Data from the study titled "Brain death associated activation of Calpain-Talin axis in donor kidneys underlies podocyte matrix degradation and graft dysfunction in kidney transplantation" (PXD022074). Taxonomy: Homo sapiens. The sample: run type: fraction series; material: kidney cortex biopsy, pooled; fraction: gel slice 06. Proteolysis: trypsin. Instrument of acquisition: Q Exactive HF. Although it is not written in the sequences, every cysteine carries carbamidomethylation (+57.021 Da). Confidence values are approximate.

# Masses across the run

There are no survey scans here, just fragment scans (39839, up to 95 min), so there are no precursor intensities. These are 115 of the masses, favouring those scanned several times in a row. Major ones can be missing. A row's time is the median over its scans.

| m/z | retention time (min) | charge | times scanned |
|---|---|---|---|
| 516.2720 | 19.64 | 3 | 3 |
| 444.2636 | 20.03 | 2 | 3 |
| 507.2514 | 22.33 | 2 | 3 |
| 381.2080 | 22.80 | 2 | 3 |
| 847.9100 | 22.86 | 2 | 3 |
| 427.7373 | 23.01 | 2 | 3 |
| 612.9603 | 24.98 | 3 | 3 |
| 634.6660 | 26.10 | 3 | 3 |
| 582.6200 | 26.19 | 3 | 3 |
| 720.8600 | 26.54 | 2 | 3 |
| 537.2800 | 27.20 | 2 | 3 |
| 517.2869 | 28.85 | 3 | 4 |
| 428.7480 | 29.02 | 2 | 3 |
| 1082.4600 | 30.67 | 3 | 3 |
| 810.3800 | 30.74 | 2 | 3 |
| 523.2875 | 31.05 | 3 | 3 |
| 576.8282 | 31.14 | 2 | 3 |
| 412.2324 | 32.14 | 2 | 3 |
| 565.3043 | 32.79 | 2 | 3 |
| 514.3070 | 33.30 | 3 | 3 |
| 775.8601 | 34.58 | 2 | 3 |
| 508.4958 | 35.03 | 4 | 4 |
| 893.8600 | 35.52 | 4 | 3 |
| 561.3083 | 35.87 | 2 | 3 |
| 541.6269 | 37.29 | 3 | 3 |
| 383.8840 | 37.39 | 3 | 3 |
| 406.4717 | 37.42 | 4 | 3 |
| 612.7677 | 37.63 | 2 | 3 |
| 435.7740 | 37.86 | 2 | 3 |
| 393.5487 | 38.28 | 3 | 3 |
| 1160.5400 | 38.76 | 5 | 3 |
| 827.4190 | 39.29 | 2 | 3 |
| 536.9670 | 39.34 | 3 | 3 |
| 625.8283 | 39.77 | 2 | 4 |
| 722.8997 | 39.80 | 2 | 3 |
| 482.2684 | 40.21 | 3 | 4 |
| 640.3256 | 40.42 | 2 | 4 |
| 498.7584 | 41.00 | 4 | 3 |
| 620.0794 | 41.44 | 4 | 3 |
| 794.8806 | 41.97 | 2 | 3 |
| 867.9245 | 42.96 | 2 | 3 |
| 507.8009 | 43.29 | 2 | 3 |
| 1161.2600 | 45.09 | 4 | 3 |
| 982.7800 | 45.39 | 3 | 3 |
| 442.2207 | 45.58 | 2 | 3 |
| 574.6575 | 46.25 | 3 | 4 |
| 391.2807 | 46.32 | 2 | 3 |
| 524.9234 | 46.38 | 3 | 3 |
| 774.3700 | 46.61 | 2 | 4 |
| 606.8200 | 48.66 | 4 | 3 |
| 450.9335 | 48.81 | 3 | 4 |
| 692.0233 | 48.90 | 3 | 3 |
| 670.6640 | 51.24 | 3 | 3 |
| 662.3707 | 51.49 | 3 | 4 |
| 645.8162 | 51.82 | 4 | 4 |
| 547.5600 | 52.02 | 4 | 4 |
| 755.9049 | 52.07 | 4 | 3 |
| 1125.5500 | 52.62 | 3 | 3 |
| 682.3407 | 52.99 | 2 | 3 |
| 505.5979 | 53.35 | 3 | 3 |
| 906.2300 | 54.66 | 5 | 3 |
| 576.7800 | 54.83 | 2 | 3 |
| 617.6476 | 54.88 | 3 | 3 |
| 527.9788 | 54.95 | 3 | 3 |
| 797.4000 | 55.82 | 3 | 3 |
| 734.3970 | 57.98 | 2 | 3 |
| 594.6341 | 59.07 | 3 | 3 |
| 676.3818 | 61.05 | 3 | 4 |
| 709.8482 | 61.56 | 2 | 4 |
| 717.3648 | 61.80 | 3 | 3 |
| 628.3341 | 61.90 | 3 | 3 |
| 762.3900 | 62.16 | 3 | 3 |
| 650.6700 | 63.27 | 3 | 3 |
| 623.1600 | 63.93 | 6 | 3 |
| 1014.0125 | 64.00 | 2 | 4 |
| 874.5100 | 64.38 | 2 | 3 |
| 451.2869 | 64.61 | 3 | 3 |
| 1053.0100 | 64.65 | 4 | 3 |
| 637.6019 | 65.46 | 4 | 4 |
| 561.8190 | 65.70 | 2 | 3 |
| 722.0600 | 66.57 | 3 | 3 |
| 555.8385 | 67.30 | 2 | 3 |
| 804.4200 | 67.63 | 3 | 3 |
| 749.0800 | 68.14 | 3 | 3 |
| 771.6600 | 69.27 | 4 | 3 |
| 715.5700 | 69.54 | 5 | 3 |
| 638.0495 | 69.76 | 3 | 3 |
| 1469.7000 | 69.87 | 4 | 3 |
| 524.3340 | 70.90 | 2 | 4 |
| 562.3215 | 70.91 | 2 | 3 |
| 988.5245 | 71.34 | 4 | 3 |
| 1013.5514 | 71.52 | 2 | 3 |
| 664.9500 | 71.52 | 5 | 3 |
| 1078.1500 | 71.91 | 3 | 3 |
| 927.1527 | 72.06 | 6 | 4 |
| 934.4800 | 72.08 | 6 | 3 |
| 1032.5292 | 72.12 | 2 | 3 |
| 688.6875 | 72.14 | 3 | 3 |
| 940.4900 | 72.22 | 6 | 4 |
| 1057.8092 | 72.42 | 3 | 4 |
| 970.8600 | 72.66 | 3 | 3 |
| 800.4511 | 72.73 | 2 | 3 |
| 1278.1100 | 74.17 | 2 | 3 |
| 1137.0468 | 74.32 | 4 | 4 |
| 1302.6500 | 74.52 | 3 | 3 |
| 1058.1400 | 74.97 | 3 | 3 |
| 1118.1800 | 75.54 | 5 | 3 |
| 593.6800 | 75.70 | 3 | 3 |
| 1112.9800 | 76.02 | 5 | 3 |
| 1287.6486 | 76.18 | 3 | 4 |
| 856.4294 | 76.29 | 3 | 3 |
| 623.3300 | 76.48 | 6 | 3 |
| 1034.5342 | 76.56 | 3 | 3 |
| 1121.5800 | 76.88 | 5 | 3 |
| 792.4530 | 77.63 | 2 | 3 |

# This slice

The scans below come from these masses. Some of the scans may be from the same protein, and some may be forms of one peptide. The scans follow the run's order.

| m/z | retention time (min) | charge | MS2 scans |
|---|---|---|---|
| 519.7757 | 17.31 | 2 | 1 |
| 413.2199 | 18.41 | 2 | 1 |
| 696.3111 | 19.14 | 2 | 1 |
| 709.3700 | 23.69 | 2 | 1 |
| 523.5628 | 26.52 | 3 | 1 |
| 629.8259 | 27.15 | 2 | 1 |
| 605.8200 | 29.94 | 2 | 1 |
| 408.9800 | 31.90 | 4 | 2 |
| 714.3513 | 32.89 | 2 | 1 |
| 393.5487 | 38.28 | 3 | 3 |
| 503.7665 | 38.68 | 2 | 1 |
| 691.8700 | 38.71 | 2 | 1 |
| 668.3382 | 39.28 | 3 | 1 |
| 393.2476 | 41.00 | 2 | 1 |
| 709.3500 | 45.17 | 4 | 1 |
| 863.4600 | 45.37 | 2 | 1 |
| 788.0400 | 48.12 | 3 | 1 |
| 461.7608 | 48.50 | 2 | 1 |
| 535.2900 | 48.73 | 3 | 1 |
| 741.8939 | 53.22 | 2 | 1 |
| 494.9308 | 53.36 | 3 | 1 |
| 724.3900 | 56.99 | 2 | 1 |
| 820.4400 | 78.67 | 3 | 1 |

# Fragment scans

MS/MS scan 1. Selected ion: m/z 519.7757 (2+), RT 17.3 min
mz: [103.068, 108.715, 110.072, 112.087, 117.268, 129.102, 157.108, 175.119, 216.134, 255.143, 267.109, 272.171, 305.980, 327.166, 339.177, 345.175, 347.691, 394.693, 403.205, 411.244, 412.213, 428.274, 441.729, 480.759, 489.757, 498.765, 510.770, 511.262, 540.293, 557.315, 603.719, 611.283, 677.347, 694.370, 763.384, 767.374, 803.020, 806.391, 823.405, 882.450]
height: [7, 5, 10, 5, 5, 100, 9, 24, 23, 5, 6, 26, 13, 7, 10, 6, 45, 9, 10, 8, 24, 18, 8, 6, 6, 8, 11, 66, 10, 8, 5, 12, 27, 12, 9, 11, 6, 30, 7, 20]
Assignment: SKEHERPR (99%)
Protein: Protein flightless-1 homolog (FLII, Q13045)
Peak annotations: 110.072 (immonium H); 112.087 (immonium R-17); 157.108 (y1-18); 175.119 (y1); 216.134 (b2); 255.143 (y2-17); 267.109 (internal EH); 272.171 (y2); 327.166 (b3-18); 339.177 (y5-17(2+)); 345.175 (b3); 347.691 (y5(2+)); 403.205 (y6-18(2+)); 411.244 (y3-17); 412.213 (y6(2+)); 428.274 (y3); 510.770 (precursor-18(2+)); 511.262 (precursor-17(2+)); 540.293 (y4-17); 557.315 (y4); 611.283 (b5); 677.347 (y5-17); 694.370 (y5); 767.374 (b6); 806.391 (y6-17); 823.405 (y6)

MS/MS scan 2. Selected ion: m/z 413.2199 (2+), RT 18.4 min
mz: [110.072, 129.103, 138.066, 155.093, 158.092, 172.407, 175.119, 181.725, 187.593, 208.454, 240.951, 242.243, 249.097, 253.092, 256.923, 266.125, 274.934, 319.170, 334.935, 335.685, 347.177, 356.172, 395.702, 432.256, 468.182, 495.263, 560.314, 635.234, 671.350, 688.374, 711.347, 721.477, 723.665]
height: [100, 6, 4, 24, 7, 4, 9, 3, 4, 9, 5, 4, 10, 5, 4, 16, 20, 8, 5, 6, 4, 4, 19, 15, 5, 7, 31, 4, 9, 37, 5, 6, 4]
Assignment: HQQISGR (99%)
Protein: Intersectin-2 (ITSN2, Q9NZM3)
Peak annotations: 110.072 (immonium H); 158.092 (y1-17); 175.119 (y1); 249.097 (b2-17); 266.125 (b2); 319.170 (y3); 335.685 (y6-18(2+)); 432.256 (y4); 560.314 (y5); 671.350 (y6-17); 688.374 (y6)

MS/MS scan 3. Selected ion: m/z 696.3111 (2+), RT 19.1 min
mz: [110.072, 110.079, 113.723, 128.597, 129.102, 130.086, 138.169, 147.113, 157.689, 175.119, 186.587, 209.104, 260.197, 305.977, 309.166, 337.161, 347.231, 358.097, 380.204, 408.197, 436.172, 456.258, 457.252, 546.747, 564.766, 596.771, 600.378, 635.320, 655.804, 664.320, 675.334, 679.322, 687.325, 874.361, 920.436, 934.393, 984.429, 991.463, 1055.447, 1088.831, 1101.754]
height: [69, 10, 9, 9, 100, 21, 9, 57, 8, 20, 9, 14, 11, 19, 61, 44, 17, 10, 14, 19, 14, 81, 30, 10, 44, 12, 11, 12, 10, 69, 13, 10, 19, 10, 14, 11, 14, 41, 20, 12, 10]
Assignment: AGAHANSDM(+15.99)SSSLK (90%)
Protein: Solute carrier family 23 member 1 (SLC23A1, Q9UHI7)
Peak annotations: 110.072 (immonium H); 129.102 (y1-18); 130.086 (y1-17); 147.113 (y1); 260.197 (y2); 309.166 (a4); 337.161 (b4); 347.231 (y3); 380.204 (a5); 408.197 (b5); 436.172 (b9(2+)); 564.766 (y11-64(2+)); 596.771 (y11(2+)); 920.436 (y9-64); 984.429 (y9); 991.463 (y10-64); 1055.447 (y10)

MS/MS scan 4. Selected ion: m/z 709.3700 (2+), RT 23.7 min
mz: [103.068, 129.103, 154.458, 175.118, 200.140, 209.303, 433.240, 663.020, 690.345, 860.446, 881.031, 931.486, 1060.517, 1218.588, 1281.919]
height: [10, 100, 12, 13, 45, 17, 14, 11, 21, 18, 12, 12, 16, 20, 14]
Assignment: AKSAEAGIAGEAQSK (90%)
Protein: ATP-dependent RNA helicase DHX29 (DHX29, Q7Z478)
Peak annotations: 129.103 (y1-18); 200.140 (b2); 433.240 (y4); 690.345 (y7); 860.446 (y9); 931.486 (y10); 1060.517 (y11); 1218.588 (y13)

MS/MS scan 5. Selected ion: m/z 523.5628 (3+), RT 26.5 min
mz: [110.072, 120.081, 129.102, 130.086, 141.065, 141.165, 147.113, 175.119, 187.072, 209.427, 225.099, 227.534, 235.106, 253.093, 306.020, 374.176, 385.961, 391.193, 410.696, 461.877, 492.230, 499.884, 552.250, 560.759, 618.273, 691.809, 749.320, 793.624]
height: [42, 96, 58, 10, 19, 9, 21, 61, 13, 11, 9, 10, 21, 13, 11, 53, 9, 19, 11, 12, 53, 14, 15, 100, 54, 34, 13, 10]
Assignment: ADFDHYTGRDSER (99%)
Protein: Pleckstrin homology-like domain family B member 2 (PHLDB2, Q86SQ0)
Peak annotations: 110.072 (immonium H); 120.081 (immonium F); 175.119 (y1); 187.072 (b2); 225.099 (internal DH-28); 253.093 (internal DH); 391.193 (y3); 410.696 (y7(2+)); 492.230 (y8(2+)); 499.884 (y12(3+)); 552.250 (y9-17(2+)); 560.759 (y9(2+)); 618.273 (y10(2+)); 691.809 (y11(2+)); 749.320 (y12(2+))

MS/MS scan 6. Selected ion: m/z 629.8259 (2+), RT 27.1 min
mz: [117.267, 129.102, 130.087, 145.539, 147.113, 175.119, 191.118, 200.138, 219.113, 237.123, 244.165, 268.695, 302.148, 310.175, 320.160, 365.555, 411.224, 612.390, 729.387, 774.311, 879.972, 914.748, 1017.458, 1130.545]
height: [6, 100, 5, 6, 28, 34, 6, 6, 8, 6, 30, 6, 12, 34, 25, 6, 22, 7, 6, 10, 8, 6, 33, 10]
Assignment: KIGACELNEPK (99%)
Protein: ATP-dependent RNA helicase DHX29 (DHX29, Q7Z478)
Peak annotations: 129.102 (y1-18); 130.087 (y1-17); 147.113 (y1); 244.165 (y2); 729.387 (y6); 1017.458 (y9); 1130.545 (y10)

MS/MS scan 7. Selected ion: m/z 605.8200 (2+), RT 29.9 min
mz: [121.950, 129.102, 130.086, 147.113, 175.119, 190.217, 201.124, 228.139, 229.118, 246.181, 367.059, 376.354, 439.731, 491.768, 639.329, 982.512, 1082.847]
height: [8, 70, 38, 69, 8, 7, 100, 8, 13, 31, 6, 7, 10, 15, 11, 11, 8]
Assignment: DLSQKYTEVK (90%)
Protein: Uveal autoantigen with coiled-coil domains and ankyrin repeats (UACA, Q9BZF9)
Peak annotations: 129.102 (y1-18); 130.086 (y1-17); 147.113 (y1); 201.124 (a2); 229.118 (b2); 246.181 (y2); 439.731 (y7-17(2+)); 491.768 (y8(2+)); 639.329 (y5); 982.512 (y8)

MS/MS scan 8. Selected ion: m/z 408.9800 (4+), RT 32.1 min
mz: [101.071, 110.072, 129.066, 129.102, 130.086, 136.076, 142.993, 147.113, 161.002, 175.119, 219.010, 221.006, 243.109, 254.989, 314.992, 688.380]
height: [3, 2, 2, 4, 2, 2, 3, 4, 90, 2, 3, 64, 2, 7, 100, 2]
Assignment: KEAESSPFVERLLK (60%)
Protein: Endoplasmin (HSP90B1, P14625), if the peptide is right
Peak annotations: 129.102 (y1-18); 130.086 (y1-17); 147.113 (y1); 688.380 (y12(2+))

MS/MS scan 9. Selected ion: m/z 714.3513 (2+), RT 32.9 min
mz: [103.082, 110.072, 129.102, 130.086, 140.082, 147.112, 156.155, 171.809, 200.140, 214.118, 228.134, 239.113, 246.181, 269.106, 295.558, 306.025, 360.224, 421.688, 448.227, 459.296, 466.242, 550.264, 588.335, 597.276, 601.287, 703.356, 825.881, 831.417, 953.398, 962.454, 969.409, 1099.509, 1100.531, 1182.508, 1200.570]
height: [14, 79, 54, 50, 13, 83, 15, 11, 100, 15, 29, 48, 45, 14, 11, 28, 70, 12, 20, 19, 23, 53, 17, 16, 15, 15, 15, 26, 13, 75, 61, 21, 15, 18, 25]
Assignment: NLTHMQDEVNVK (99%)
Protein: Uveal autoantigen with coiled-coil domains and ankyrin repeats (UACA, Q9BZF9)
Peak annotations: 110.072 (immonium H); 129.102 (y1-18); 130.086 (y1-17); 147.112 (y1); 200.140 (a2); 214.118 (internal VN); 228.134 (b2); 239.113 (internal TH); 246.181 (y2); 269.106 (internal HM); 360.224 (y3); 448.227 (b4-18); 459.296 (y4); 466.242 (b4); 550.264 (y9(2+)); 588.335 (y5); 597.276 (b5); 703.356 (y6); 831.417 (y7); 962.454 (y8); 969.409 (b8); 1099.509 (y9); 1182.508 (b10); 1200.570 (y10)

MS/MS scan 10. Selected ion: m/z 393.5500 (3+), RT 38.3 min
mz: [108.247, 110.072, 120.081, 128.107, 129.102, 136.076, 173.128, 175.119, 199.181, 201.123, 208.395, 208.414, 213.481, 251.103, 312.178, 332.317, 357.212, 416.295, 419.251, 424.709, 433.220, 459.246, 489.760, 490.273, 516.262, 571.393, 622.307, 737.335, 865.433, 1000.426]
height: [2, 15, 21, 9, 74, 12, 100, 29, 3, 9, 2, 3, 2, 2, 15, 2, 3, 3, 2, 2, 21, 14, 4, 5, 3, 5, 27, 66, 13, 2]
Assignment: SIIKDYFHR (99%)
Protein: Glycine amidinotransferase, mitochondrial (GATM, P50440)
Peak annotations: 110.072 (immonium H); 120.081 (immonium F); 136.076 (immonium Y); 173.128 (a2); 175.119 (y1); 201.123 (b2); 312.178 (y2); 357.212 (internal IKD); 424.709 (y6-17(2+)); 433.220 (y6(2+)); 459.246 (y3); 489.760 (y7(2+)); 622.307 (y4); 737.335 (y5); 865.433 (y6)

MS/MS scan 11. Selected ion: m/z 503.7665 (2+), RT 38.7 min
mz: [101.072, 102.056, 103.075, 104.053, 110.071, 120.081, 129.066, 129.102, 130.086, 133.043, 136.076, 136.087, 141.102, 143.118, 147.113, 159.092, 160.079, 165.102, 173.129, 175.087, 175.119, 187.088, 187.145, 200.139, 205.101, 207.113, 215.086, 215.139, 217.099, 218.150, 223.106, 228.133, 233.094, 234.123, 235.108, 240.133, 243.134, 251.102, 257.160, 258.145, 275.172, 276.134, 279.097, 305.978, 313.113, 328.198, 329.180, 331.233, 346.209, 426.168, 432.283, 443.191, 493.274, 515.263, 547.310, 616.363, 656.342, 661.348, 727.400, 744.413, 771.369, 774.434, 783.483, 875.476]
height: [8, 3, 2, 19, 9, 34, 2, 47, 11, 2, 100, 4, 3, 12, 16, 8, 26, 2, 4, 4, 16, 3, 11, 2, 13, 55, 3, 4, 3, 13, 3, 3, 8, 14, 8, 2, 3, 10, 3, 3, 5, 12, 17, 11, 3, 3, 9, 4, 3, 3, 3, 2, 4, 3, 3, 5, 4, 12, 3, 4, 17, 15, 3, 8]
Assignment: MTLNDTLAK (99%)
Protein: Uveal autoantigen with coiled-coil domains and ankyrin repeats (UACA, Q9BZF9)
Peak annotations: 104.053 (immonium M); 129.102 (y1-18); 130.086 (y1-17); 147.113 (y1); 200.139 (y2-18); 205.101 (a2); 215.086 (b2-18); 218.150 (y2); 233.094 (b2); 329.180 (internal TLN); 331.233 (y3); 432.283 (y4); 443.191 (b4-17); 547.310 (y5); 661.348 (y6); 771.369 (b7-18); 774.434 (y7); 875.476 (y8)

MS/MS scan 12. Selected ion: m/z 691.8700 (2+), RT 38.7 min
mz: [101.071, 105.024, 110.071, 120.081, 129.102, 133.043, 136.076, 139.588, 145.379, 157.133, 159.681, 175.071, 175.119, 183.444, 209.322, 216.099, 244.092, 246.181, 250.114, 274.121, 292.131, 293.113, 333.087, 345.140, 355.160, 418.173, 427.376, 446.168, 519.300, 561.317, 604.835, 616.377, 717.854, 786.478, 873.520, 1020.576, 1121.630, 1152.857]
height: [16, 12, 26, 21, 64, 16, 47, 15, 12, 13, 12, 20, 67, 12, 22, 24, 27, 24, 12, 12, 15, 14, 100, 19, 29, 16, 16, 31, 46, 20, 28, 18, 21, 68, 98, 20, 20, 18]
Assignment: SSSTFSGIKELAR (99%)
Protein: Cohesin subunit SA-2 (STAG2, Q8N3U4)
Peak annotations: 120.081 (immonium F); 175.071 (b2); 175.119 (y1); 244.092 (b3-18); 292.131 (internal FSG); 345.140 (b4-18); 561.317 (y10(2+)); 604.835 (y11(2+)); 616.377 (y5); 786.478 (y7); 873.520 (y8); 1020.576 (y9); 1121.630 (y10)

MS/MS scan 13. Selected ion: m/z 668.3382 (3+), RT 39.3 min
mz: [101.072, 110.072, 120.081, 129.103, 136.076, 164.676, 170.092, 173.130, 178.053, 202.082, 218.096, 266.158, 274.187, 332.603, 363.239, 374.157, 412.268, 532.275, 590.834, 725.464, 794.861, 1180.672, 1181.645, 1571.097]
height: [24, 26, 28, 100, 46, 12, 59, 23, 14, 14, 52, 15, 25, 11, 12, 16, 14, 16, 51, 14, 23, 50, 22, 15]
Assignment: NMQFSNTPDSGVSLLHKK (60%)
Protein: Intersectin-2 (ITSN2, Q9NZM3), if the peptide is right
Peak annotations: 101.072 (immonium Q); 110.072 (immonium H); 120.081 (immonium F); 129.103 (y1-18); 218.096 (a2); 363.239 (y6(2+)); 374.157 (b3); 412.268 (y3); 590.834 (y11(2+)); 725.464 (y6); 1180.672 (y11)

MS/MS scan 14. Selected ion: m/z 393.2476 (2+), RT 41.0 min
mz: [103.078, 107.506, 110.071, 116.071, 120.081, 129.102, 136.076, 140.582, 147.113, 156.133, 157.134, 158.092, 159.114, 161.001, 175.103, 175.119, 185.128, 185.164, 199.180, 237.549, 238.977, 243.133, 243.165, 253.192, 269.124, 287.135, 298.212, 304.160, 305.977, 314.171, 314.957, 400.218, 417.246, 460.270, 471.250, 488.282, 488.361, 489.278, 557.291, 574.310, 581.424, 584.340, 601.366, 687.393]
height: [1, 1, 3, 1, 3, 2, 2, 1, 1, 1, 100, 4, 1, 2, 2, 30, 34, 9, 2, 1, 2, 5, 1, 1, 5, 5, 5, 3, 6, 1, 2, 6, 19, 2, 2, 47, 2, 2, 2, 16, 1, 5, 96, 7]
Assignment: AILALER (99%)
Protein: Solute carrier family 23 member 1 (SLC23A1, Q9UHI7)
Peak annotations: 157.134 (a2); 158.092 (y1-17); 175.119 (y1); 185.128 (b2); 243.133 (internal LE); 287.135 (y2-17); 298.212 (b3); 304.160 (y2); 314.171 (internal ALE); 400.218 (y3-17); 417.246 (y3); 488.282 (y4); 584.340 (y5-17); 601.366 (y5)

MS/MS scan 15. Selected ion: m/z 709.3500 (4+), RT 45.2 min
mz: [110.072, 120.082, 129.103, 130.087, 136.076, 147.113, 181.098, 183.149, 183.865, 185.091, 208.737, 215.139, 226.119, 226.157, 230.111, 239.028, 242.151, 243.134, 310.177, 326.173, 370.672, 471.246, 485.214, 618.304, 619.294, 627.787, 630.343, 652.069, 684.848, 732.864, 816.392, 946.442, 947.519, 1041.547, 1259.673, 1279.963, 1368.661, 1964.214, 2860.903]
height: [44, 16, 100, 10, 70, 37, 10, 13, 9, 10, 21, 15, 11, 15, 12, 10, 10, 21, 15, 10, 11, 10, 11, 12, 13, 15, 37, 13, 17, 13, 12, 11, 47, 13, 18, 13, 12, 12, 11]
Assignment: TQHETTRDPSTPLPTEPKFDMLYK isolated at M+2 (90%)
Protein: Solute carrier family 23 member 1 (SLC23A1, Q9UHI7)
Peak annotations: 110.072 (immonium H); 120.082 (immonium F); 129.103 (y1-18); 130.087 (y1-17); 136.076 (immonium Y); 147.113 (y1); 230.111 (b2); 310.177 (y2); 485.214 (b8(2+)); 627.787 (b11(2+)); 684.848 (y11(2+)); 732.864 (b13(2+)); 816.392 (y6); 1041.547 (y8); 1368.661 (y11)

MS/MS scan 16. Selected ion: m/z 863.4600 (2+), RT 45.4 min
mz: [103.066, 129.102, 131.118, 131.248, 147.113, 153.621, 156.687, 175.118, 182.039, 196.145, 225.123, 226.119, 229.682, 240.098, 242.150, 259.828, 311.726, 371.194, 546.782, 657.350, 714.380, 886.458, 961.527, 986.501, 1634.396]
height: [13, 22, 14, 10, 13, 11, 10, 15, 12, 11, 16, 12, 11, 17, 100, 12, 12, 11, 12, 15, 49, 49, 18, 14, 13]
Assignment: not identified

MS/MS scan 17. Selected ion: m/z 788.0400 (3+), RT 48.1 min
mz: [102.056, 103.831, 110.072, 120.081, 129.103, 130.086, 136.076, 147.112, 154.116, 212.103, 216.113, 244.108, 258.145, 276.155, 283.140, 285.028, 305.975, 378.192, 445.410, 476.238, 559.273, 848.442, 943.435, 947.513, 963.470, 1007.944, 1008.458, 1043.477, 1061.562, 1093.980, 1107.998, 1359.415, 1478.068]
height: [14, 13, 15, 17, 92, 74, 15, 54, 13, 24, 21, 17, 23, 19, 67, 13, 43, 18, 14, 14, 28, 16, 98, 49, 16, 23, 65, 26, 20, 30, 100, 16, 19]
Assignment: GWDSVDREVAEIRQEDEAEK isolated at M+1 (90%)
Protein: Solute carrier family 2, facilitated glucose transporter member 5 (SLC2A5, P22732)
Peak annotations: 102.056 (immonium E); 129.103 (y1-18); 130.086 (y1-17); 147.112 (y1); 216.113 (a2); 244.108 (b2); 258.145 (y2-18); 276.155 (y2); 476.238 (y4); 559.273 (y9(2+)); 943.435 (b16(2+)); 1043.477 (b18(2+)); 1107.998 (b19(2+))

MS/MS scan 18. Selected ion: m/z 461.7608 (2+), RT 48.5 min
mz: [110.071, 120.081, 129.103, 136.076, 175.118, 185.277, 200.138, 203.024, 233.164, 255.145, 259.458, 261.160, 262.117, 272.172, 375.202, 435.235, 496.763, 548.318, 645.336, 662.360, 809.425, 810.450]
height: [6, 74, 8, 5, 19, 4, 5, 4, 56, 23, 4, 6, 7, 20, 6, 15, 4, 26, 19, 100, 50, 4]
Assignment: IFNLYPR (99%)
Protein: Dihydropyrimidinase (DPYS, Q14117) (or a close relative)
Peak annotations: 120.081 (immonium F); 136.076 (immonium Y); 175.118 (y1); 233.164 (a2); 255.145 (y2-17); 261.160 (b2); 262.117 (internal FN); 272.172 (y2); 375.202 (b3); 435.235 (y3); 548.318 (y4); 645.336 (y5-17); 662.360 (y5); 809.425 (y6)

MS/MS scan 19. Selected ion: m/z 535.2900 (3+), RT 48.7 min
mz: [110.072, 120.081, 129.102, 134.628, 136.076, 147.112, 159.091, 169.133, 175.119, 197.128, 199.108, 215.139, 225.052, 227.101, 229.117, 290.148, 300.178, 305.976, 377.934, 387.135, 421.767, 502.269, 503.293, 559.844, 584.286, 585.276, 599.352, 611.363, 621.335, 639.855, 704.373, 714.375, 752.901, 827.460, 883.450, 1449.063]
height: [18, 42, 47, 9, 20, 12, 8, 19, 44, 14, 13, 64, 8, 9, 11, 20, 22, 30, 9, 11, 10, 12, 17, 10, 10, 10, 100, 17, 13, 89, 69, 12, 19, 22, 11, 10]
Assignment: VPECLYTLPSLRR (99%)
Protein: Protein flightless-1 homolog (FLII, Q13045)
Peak annotations: 136.076 (immonium Y); 169.133 (a2); 175.119 (y1); 197.128 (b2); 387.135 (internal PEC); 421.767 (y7(2+)); 502.269 (y12(3+)); 503.293 (y8(2+)); 559.844 (y9(2+)); 611.363 (y5-17); 639.855 (y10(2+)); 704.373 (y11(2+)); 752.901 (y12(2+))

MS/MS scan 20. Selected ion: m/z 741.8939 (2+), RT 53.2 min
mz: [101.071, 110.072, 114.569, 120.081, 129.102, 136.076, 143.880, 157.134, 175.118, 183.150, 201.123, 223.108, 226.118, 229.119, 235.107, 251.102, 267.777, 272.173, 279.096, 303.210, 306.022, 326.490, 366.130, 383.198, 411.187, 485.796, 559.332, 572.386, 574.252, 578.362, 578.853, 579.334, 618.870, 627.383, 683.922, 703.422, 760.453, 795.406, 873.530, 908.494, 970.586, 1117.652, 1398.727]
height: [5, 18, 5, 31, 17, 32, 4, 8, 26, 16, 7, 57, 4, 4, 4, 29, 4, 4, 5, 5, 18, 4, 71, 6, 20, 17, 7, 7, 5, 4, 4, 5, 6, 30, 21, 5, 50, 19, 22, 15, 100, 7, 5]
Assignment: SYDFPIGMGIVKR (99%)
Protein: Solute carrier family 23 member 1 (SLC23A1, Q9UHI7)
Peak annotations: 120.081 (immonium F); 136.076 (immonium Y); 175.118 (y1); 223.108 (a2); 251.102 (b2); 279.096 (internal YD); 303.210 (y2); 366.130 (b3); 485.796 (y9(2+)); 559.332 (y10(2+)); 572.386 (y5); 703.422 (y6); 760.453 (y7); 873.530 (y8); 970.586 (y9); 1117.652 (y10)

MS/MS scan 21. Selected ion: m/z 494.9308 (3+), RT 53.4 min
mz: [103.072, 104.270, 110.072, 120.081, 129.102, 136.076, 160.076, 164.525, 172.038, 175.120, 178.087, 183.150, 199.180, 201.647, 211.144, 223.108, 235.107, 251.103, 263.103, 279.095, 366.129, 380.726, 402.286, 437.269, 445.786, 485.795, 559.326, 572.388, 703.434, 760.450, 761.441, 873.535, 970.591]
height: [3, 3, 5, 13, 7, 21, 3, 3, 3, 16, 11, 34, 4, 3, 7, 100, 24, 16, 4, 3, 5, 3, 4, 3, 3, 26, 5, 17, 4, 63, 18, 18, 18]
Same neutral mass as scan 20, in a different charge state and at about the same time. Shared peaks include scan 20's y1, y5, y6, y7, y8, y9, y9(2+) and y10(2+).
Assignment: SYDFPIGMGIVKR (99%)
Protein: Solute carrier family 23 member 1 (SLC23A1, Q9UHI7)
Peak annotations: 120.081 (immonium F); 136.076 (immonium Y); 175.120 (y1); 183.150 (internal PI-28); 201.647 (y3(2+)); 211.144 (internal PI); 223.108 (a2); 235.107 (internal DF-28); 251.103 (b2); 263.103 (internal DF); 279.095 (internal YD); 366.129 (b3); 380.726 (y7(2+)); 402.286 (y3); 437.269 (y8(2+)); 485.795 (y9(2+)); 559.326 (y10(2+)); 572.388 (y5); 703.434 (y6); 760.450 (y7); 873.535 (y8); 970.591 (y9)

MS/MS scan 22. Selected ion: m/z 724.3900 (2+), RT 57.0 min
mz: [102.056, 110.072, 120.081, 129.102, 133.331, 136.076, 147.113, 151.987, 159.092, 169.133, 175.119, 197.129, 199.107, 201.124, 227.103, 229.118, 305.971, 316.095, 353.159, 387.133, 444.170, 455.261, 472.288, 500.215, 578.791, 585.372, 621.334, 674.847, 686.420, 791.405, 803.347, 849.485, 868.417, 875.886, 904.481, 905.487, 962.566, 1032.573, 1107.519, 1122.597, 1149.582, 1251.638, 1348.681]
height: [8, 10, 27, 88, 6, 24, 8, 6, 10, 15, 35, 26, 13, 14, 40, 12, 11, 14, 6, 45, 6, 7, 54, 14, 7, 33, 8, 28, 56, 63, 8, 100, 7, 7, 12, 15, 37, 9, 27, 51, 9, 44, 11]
Relative to scan 19, the neutral mass is about 156.08 Da lighter. Shared peaks include scan 19's b2 and y1. Moved by the same mass, divided by the ion's charge: scan 19's y12(2+) to 674.847 (y11(2+) here).
Assignment: VPECLYTLPSLR (90%)
Protein: Protein flightless-1 homolog (FLII, Q13045)
Peak annotations: 102.056 (immonium E); 136.076 (immonium Y); 169.133 (a2); 175.119 (y1); 197.129 (b2); 199.107 (internal PE-28); 201.124 (internal SL); 227.103 (internal PE); 387.133 (internal PEC); 455.261 (y4-17); 472.288 (y4); 500.215 (internal PECL); 585.372 (y5); 674.847 (y11(2+)); 686.420 (y6); 849.485 (y7); 962.566 (y8); 1122.597 (y9); 1251.638 (y10); 1348.681 (y11)

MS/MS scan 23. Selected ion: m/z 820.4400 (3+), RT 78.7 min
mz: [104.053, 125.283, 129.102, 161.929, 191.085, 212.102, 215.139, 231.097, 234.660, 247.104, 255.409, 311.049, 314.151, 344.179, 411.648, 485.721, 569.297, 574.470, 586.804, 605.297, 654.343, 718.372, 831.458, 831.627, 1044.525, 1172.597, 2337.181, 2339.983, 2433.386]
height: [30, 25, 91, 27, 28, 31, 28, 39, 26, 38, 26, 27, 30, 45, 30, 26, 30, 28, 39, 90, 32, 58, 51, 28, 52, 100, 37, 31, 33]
Assignment: MSLENDKILQIITELIKTENN (90%)
Protein: ATP-dependent RNA helicase DHX29 (DHX29, Q7Z478)
Peak annotations: 104.053 (immonium M); 191.085 (a2); 215.139 (internal IT); 231.097 (internal TE); 247.104 (y2); 314.151 (b3-18); 586.804 (b10(2+)); 718.372 (y6); 831.458 (y7); 1172.597 (b10)

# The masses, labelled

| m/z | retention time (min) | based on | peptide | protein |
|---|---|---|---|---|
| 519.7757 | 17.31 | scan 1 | SKEHERPR | FLII |
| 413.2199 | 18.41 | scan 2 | HQQISGR | ITSN2 |
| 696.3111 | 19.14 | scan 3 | AGAHANSDM(+15.99)SSSLK | SLC23A1 |
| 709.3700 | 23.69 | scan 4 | AKSAEAGIAGEAQSK | DHX29 |
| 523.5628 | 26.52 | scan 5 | ADFDHYTGRDSER | PHLDB2 |
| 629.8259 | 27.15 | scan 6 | KIGACELNEPK | DHX29 |
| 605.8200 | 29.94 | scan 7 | DLSQKYTEVK | UACA |
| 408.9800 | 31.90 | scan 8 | KEAESSPFVERLLK (uncertain) | HSP90B1, if the peptide is right |
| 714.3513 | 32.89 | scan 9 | NLTHMQDEVNVK | UACA |
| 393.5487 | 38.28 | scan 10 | SIIKDYFHR | GATM |
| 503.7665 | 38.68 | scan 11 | MTLNDTLAK | UACA |
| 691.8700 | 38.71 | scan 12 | SSSTFSGIKELAR | STAG2 |
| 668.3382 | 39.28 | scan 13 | NMQFSNTPDSGVSLLHKK (uncertain) | ITSN2, if the peptide is right |
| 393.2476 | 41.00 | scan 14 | AILALER | SLC23A1 |
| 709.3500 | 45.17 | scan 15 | TQHETTRDPSTPLPTEPKFDMLYK isolated at M+2 | SLC23A1 |
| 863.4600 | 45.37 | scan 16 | unknown | - |
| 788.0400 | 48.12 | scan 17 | GWDSVDREVAEIRQEDEAEK isolated at M+1 | SLC2A5 |
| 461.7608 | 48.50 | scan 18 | IFNLYPR | DPYS (or a close relative) |
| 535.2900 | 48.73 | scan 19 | VPECLYTLPSLRR | FLII |
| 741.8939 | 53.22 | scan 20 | SYDFPIGMGIVKR | SLC23A1 |
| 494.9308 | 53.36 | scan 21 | SYDFPIGMGIVKR | SLC23A1 |
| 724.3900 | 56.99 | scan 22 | VPECLYTLPSLR | FLII |
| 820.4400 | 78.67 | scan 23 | MSLENDKILQIITELIKTENN | DHX29 |

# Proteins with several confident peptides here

- Scans 1, 19 and 22: 3 peptides of Protein flightless-1 homolog (FLII, Q13045). These scans cover residues 238-250 and 1233-1240 of its 1269 residues.
- Scans 3, 14, 15, 20 and 21: 4 peptides of Solute carrier family 23 member 1 (SLC23A1, Q9UHI7). These scans cover residues 11-34, 120-126 and 529-555 of its 598 residues.
- Scans 4, 6 and 23: 3 peptides of ATP-dependent RNA helicase DHX29 (DHX29, Q7Z478). These scans cover residues 25-39, 1055-1065 and 1349-1369 of its 1369 residues.
- Scans 7, 9 and 11: 3 peptides of Uveal autoantigen with coiled-coil domains and ankyrin repeats (UACA, Q9BZF9). These scans cover residues 276-287, 870-878 and 1074-1083 of its 1416 residues.